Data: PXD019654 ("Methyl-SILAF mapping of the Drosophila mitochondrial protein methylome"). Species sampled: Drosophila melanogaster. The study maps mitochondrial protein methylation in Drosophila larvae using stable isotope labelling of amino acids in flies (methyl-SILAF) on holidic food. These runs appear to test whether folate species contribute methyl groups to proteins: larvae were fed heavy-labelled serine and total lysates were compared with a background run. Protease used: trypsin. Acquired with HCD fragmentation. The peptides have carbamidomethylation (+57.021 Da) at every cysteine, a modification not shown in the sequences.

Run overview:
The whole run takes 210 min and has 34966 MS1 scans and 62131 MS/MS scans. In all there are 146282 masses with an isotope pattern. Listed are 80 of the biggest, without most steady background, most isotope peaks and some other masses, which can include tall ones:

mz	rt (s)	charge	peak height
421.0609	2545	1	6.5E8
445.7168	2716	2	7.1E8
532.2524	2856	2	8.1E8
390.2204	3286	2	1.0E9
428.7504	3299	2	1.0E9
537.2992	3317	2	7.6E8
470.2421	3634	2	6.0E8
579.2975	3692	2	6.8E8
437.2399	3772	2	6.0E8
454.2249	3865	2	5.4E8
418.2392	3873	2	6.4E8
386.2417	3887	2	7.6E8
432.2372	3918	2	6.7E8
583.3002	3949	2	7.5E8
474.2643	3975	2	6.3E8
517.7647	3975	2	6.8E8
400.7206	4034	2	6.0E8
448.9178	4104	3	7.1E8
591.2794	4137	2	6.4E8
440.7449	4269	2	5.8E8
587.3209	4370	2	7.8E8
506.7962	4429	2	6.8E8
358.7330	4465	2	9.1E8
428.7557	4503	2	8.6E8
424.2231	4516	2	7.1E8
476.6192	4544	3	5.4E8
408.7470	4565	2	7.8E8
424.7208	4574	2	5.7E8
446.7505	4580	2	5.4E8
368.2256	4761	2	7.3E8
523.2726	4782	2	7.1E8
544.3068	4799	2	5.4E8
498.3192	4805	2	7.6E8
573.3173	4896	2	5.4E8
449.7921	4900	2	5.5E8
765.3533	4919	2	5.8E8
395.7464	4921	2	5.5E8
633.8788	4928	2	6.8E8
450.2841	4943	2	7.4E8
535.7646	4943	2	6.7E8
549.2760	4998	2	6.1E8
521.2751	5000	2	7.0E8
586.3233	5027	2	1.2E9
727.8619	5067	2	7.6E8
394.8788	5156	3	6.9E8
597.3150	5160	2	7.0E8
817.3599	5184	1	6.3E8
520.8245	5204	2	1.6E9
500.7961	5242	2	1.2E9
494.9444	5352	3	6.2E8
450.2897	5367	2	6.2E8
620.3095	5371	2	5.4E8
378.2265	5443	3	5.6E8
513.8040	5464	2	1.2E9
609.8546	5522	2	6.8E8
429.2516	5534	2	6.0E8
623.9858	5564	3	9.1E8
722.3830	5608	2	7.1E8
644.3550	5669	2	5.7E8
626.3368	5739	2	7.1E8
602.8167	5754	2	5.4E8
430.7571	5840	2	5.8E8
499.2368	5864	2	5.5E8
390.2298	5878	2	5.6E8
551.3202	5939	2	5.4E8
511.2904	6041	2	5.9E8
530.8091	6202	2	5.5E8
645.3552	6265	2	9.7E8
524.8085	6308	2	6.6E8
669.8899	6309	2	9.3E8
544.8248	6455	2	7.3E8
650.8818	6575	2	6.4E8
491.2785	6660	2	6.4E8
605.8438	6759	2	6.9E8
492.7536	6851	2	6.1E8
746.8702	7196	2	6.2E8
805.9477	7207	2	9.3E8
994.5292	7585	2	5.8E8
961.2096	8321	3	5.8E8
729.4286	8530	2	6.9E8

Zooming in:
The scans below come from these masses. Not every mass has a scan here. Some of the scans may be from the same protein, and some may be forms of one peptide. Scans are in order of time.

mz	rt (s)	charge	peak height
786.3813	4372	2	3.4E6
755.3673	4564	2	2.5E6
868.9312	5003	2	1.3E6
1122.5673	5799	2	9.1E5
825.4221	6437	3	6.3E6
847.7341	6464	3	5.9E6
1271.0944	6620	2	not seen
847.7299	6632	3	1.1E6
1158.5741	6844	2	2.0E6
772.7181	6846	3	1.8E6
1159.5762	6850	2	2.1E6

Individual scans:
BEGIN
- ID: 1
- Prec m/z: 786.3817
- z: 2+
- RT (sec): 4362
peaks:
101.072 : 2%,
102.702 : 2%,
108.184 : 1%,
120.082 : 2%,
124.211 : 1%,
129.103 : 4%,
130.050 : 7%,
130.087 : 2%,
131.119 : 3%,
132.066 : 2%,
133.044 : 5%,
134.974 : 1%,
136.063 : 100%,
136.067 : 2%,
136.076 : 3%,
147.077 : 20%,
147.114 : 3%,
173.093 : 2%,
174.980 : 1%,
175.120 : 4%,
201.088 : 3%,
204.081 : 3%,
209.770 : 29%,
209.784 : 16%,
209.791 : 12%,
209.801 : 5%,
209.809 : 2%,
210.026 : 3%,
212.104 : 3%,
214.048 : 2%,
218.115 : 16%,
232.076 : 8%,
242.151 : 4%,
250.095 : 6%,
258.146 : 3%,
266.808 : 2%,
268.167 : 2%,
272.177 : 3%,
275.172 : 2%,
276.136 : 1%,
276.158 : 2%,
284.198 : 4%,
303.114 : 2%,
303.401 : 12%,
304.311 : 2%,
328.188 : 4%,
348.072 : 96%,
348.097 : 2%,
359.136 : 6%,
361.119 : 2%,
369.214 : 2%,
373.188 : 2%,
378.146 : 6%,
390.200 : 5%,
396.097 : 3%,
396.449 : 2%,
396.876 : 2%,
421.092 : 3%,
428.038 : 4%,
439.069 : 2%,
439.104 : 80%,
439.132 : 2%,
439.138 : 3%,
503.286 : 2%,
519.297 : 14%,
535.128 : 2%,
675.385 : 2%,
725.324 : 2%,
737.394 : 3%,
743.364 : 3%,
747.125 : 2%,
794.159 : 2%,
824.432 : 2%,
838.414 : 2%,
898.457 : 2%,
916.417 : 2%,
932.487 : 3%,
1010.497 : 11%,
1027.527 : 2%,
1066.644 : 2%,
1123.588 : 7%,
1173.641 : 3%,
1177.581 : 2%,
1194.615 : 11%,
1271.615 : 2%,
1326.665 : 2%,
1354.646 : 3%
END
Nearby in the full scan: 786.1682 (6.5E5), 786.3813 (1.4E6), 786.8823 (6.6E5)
Peptide call: ATITVNHSGELACAQ (99%)
Identified fragments: Imm-Q 101.072 | y1-NH3 130.050 | Imm-C(cam) 133.044 | y1 147.077 | b2 173.093 | y2-NH3 201.088 | y2 218.115 | b3-H2O 268.167 | y3-NH3 361.119 | b4-H2O 369.214 | y3 378.146 | b7 737.394 | b8 824.432 | b10 1010.497 | b11 1123.588 | b12-NH3 1177.581 | b12 1194.615 | b13 1354.646

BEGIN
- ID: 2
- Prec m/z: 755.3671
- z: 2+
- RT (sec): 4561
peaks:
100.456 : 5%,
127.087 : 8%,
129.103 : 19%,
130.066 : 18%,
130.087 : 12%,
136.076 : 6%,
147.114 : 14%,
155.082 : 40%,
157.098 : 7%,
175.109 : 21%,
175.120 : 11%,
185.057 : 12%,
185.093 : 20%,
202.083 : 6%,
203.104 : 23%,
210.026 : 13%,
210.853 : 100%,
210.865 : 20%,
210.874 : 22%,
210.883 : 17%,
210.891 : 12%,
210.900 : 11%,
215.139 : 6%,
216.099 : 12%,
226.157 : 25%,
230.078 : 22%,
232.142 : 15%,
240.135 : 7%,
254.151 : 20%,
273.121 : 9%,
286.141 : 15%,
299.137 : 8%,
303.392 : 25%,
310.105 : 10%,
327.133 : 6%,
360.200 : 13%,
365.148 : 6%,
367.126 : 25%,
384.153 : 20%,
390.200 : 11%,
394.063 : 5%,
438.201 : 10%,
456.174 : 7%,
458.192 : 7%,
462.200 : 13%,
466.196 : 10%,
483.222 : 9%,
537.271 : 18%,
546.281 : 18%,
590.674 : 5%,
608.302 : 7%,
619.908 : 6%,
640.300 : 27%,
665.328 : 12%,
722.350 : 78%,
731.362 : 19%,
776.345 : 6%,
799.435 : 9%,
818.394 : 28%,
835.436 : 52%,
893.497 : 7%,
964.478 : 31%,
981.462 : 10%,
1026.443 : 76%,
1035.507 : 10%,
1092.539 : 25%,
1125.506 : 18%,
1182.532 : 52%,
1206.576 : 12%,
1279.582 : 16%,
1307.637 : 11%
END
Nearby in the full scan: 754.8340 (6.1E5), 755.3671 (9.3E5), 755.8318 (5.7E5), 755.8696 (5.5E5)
Peptide call: TTTNGAEIGGAFGGEK (99%)
Identified fragments: y1-H2O 129.103 | y1-NH3 130.087 | y1 147.114 | a2 175.109 | b2-H2O 185.093 | b2 203.104 | int. TNG 273.121 | b3-H2O 286.141 | y4 390.200 | b5-NH3 458.192 | y5 537.271 | y6 608.302 | y7 665.328 | y8 722.350 | y9 835.436 | y10 964.478 | y11 1035.507 | y12 1092.539 | y13 1206.576 | y14 1307.637

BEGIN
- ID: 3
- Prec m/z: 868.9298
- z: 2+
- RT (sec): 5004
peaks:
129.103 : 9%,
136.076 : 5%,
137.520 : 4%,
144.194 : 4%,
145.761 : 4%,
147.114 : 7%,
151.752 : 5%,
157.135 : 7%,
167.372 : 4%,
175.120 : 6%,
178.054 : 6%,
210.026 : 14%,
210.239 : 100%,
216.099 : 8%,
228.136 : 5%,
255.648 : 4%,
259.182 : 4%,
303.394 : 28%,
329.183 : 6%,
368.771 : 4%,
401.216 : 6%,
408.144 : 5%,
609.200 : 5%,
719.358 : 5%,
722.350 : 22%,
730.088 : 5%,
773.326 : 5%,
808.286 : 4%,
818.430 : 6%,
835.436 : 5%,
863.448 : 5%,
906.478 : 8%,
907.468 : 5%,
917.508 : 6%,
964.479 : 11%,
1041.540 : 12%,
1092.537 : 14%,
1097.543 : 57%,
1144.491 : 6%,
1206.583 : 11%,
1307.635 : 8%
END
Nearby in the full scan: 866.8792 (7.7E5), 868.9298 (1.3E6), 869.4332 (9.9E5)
Relative to scan 2, the neutral mass is about 227.13 Da heavier. Shared peaks include scan 2's y1, y8, y9, y10, y12, y13 and y14.
Peptide call: INTTTNGAEIGGAFGGEK (99%)
Identified fragments: y1-H2O 129.103 | y1 147.114 | b2 228.136 | b3 329.183 | y8 722.350 | y9 835.436 | y10 964.479 | y12 1092.537 | y13 1206.583 | y14 1307.635

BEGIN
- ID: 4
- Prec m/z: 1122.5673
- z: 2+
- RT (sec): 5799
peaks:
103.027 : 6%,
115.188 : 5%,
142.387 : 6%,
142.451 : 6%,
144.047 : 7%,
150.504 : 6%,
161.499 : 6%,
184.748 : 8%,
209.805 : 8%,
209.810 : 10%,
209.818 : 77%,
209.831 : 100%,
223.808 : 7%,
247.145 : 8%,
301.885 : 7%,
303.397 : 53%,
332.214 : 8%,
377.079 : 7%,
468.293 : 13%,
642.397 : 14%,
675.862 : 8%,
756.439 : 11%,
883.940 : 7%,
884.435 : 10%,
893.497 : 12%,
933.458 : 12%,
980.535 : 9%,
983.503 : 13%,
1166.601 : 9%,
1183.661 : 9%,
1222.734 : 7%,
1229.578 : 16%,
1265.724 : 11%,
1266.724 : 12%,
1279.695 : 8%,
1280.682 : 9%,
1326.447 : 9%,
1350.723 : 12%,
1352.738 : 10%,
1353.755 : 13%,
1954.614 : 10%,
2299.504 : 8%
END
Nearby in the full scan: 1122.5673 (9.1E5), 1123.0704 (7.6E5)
Peptide call: RATITVNHSGELACAQGVVFN (90%)
Identified fragments: b6 642.397 | b13²⁺ 675.862 | b7 756.439 | b17²⁺ 883.940 | b17²⁺ isotope 884.435 | b8 893.497 | b9 980.535 | b11 1166.601 | b12 1279.695 | b13 1350.723

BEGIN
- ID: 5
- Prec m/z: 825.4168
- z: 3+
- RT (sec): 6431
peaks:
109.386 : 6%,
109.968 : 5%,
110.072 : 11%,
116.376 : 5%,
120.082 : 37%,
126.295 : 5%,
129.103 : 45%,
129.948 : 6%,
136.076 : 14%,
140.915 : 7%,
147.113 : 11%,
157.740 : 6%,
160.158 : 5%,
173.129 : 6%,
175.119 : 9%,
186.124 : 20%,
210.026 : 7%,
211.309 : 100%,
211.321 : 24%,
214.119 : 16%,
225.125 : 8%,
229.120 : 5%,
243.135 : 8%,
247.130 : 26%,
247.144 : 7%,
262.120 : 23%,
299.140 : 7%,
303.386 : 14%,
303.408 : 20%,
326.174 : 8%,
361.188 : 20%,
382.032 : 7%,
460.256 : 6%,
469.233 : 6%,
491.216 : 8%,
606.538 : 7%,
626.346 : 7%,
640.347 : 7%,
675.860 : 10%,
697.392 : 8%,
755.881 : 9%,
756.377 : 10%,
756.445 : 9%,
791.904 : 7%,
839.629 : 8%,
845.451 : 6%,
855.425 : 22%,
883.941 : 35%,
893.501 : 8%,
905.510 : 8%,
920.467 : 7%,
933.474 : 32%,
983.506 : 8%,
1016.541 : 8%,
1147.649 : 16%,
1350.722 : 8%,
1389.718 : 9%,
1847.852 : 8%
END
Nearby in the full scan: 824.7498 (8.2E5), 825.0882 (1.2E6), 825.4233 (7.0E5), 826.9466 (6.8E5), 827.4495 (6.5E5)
Peptide call: RATITVNHSGELACAQGVVFN[Deamidated]VE at M+1 (65%); else RATITVNHSGELACAQGVVFNVE at M+2 (25%)
Identified fragments (best match): Imm-H 110.072 | Imm-F 120.082 | y2-H2O 229.120 | y2 247.130 | y4-H2O 491.216 | b12²⁺ 640.347 | b13²⁺ 675.860 | b14²⁺ 755.881 | b14²⁺ isotope 756.377 | b7 756.445 | b16²⁺ 855.425 | b17²⁺ 883.941 | b8 893.501 | b18²⁺ 933.474 | b13 1350.722

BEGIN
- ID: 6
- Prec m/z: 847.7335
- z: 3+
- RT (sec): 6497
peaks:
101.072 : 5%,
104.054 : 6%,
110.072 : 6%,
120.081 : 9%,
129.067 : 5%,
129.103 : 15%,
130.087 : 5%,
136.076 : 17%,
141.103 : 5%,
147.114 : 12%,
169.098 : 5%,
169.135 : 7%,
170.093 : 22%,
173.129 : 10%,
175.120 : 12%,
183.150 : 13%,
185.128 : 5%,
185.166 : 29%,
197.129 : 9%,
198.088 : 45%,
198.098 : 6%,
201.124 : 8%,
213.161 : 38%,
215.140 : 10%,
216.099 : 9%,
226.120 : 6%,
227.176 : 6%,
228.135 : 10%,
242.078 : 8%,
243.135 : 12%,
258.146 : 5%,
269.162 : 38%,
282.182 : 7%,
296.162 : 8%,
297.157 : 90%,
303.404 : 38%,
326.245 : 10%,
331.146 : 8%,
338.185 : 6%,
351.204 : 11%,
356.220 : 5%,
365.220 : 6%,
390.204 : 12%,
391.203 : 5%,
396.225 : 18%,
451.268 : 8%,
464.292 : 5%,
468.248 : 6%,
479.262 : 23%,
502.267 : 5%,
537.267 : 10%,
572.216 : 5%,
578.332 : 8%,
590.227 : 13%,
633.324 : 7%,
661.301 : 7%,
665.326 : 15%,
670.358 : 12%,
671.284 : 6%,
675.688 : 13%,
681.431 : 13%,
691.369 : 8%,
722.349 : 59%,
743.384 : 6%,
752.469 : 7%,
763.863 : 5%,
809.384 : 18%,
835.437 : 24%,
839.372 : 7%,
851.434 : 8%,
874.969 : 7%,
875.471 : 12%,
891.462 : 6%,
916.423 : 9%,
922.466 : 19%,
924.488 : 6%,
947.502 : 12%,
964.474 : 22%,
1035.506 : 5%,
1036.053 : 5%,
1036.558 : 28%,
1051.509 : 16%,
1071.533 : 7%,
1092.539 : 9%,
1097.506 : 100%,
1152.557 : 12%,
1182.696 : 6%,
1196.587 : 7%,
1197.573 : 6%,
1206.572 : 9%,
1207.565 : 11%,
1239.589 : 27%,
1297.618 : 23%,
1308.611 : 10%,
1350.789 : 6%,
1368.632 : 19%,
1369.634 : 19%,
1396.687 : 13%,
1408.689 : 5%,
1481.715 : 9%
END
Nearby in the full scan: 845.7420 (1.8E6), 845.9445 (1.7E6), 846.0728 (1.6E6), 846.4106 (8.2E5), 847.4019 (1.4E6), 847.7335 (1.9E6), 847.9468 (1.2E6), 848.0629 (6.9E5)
Peptide call: GSDCGIVNINTTTN[Deamidated]GAEIGGAFGGEK at M+1 (75%); else GSDCGIVNINTTTNGAEIGGAFGGEK at M+2 (15%)
Identified fragments (best match): Imm-F 120.081 | y1-H2O 129.103 | y1-NH3 130.087 | y1 147.114 | b3-H2O 242.078 | y2-H2O 258.146 | y4 390.204 | y5 537.267 | b6-H2O 572.216 | b6 590.227 | y7 665.326 | b7-H2O 671.284 | y8 722.349 | y9 835.437 | b9 916.423 | y10 964.474 | y11 1035.506 | y12 1092.539 | y13 1207.565 | y14 1308.611

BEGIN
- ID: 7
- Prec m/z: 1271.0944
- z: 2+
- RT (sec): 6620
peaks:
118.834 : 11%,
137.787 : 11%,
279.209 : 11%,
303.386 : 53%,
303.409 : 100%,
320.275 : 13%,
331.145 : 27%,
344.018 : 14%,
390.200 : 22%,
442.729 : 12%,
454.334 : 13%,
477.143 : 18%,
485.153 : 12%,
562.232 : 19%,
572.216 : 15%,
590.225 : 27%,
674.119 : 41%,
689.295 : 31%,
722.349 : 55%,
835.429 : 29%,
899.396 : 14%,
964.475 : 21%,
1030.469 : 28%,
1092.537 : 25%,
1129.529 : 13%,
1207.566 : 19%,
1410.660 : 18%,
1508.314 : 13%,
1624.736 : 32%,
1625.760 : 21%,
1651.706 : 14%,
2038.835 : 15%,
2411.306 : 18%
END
Peptide call: GSDCGIVNINTTTN[Deamidated]GAEIGGAFGGEK at M+1 (90%)
Identified fragments: int. CGI 331.145 | y4 390.200 | b5 477.143 | a6 562.232 | b6-H2O 572.216 | b6 590.225 | b7 689.295 | y8 722.349 | y9 835.429 | b9-NH3 899.396 | y10 964.475 | b10 1030.469 | y12 1092.537 | y13 1207.566 | y17 1624.736

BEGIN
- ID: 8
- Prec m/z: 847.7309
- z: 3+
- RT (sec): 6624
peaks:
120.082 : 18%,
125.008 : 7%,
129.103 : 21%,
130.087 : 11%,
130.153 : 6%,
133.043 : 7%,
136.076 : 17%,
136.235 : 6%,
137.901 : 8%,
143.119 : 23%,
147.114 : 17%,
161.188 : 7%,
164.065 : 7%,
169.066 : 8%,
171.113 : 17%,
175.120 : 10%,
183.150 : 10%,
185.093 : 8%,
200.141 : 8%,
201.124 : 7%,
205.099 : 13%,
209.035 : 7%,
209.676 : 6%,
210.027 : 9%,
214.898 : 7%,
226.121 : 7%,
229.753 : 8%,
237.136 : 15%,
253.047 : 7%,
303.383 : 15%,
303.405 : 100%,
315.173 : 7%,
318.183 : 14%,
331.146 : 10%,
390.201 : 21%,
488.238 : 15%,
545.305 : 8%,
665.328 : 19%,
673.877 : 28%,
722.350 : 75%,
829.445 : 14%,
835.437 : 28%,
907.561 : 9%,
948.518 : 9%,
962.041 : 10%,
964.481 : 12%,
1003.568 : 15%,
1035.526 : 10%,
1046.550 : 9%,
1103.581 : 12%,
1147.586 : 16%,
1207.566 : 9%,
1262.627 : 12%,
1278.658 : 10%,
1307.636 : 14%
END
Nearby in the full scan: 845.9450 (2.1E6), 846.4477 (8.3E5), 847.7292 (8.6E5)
Peptide call: GSDCGIVNINTTTN[Deamidated]GAEIGGAFGGEK at M+1 (70%); else GSDCGIVN[Deamidated]INTTTNGAEIGGAFGGEK at M+1 (10%); else GSDCGIVNIN[Deamidated]TTTNGAEIGGAFGGEK at M+1 (10%)
Identified fragments (best match): Imm-F 120.082 | y1-H2O 129.103 | y1-NH3 130.087 | Imm-C(cam) 133.043 | y1 147.114 | int. CGI 331.146 | y4 390.201 | y7 665.328 | y8 722.350 | y9 835.437 | y10 964.481 | y11 1035.526 | y13 1207.566

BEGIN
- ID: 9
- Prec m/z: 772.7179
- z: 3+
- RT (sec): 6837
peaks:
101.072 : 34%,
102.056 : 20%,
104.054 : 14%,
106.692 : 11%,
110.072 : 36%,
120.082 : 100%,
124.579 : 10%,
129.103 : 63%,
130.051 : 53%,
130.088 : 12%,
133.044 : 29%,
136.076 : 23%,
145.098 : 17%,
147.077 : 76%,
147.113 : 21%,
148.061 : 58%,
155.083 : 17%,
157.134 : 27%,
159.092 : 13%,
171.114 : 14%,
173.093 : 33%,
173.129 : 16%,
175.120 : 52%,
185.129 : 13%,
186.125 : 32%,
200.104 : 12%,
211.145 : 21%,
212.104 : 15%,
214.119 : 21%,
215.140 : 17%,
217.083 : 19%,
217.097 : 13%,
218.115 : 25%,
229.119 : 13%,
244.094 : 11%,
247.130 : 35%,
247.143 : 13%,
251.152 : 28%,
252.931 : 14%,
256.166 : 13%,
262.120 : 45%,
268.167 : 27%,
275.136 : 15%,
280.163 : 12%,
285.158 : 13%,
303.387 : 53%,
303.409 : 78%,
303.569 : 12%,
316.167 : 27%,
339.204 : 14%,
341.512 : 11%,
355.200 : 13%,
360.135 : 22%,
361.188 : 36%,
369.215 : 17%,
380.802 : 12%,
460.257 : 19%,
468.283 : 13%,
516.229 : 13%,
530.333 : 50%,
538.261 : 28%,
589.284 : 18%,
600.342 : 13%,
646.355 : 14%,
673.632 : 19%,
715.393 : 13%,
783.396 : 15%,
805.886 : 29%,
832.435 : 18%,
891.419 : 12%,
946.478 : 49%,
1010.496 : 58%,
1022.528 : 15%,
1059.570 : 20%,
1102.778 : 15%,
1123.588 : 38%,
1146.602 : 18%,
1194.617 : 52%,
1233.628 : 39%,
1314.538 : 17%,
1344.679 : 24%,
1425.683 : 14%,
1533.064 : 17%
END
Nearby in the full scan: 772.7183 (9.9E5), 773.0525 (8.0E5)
Against scan 1, the neutral mass is about 744.38 Da heavier. Shared peaks include that scan's b2, b10, b11 and b12.
Peptide call: ATITVNHSGELACAQGVVFNVE (90%)
Identified fragments: Imm-Q 101.072 | Imm-E 102.056 | Imm-H 110.072 | Imm-F 120.082 | y1-H2O 130.051 | Imm-C(cam) 133.044 | a2 145.098 | y1 148.061 | b2-H2O 155.083 | b2 173.093 | y2-H2O 229.119 | y2 247.130 | int. GVV 256.166 | b3-H2O 268.167 | int. QGV 285.158 | int. CAQ 360.135 | int. VFN 361.188 | b4-H2O 369.215 | int. VVFN 460.257 | b5-H2O 468.283 | b6 600.342 | b16²⁺ 805.886 | b10 1010.496 | b11 1123.588 | b12 1194.617 | b14 1425.683

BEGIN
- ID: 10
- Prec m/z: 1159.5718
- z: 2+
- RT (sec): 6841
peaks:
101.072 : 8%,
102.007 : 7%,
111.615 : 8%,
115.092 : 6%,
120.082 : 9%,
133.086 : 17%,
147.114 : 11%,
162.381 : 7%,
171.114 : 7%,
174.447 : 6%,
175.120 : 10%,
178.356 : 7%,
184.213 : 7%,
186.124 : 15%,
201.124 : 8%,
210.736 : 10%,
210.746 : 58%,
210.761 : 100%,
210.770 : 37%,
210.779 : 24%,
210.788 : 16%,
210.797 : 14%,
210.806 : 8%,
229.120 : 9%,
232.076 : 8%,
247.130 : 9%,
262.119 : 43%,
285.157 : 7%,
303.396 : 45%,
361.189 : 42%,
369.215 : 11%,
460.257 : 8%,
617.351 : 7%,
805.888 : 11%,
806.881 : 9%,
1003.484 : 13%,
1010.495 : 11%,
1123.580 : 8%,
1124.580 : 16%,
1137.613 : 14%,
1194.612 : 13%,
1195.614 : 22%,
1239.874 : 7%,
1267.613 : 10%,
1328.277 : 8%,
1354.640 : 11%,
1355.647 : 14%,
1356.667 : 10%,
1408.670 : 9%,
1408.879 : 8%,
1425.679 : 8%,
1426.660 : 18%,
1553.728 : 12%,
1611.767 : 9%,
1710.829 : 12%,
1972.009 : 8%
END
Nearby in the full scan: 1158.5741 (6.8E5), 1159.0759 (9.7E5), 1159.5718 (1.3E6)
Peptide call: ATITVNHSGELACAQGVVFN[Deamidated]VE at M+1 (45%); else ATITVNHSGELACAQGVVFNVE at M+2 (40%)
Identified fragments (best match): Imm-Q 101.072 | Imm-F 120.082 | y2-H2O 229.120 | y2 247.130 | b4-H2O 369.215 | b16²⁺ 805.888 | b10 1010.495 | b11 1123.580 | b11 isotope 1124.580 | b12 1194.612 | b12 isotope 1195.614 | b13 1354.640 | b13 isotope 1355.647 | b14-NH3 1408.670 | b14 1425.679 | b15 1553.728

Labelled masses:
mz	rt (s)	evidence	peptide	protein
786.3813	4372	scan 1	ATITVNHSGELACAQ	Aldh7A1
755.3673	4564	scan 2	TTTNGAEIGGAFGGEK	Aldh7A1
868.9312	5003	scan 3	INTTTNGAEIGGAFGGEK	Aldh7A1
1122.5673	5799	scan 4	RATITVNHSGELACAQGVVFN	Aldh7A1
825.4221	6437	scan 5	RATITVNHSGELACAQGVVFN[Deamidated]VE at M+1 (uncertain)	Aldh7A1
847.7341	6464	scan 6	GSDCGIVNINTTTN[Deamidated]GAEIGGAFGGEK at M+1 (uncertain)	Aldh7A1
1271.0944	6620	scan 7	GSDCGIVNINTTTN[Deamidated]GAEIGGAFGGEK at M+1	Aldh7A1
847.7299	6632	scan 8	GSDCGIVNINTTTN[Deamidated]GAEIGGAFGGEK at M+1 (uncertain)	Aldh7A1
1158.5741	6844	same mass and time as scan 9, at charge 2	ATITVNHSGELACAQGVVFNVE	Aldh7A1
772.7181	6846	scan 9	ATITVNHSGELACAQGVVFNVE	Aldh7A1
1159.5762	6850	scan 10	ATITVNHSGELACAQGVVFN[Deamidated]VE at M+1 (uncertain)	Aldh7A1

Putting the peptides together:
- Scans 1, 2, 3, 4, 5, 6, 7, 8, 9 and 10: 7 peptides of aldehyde dehydrogenase (NAD(+)) (Aldh7A1, Q8SXQ1). These scans cover residues 474-499 and 518-540 of its 540 residues.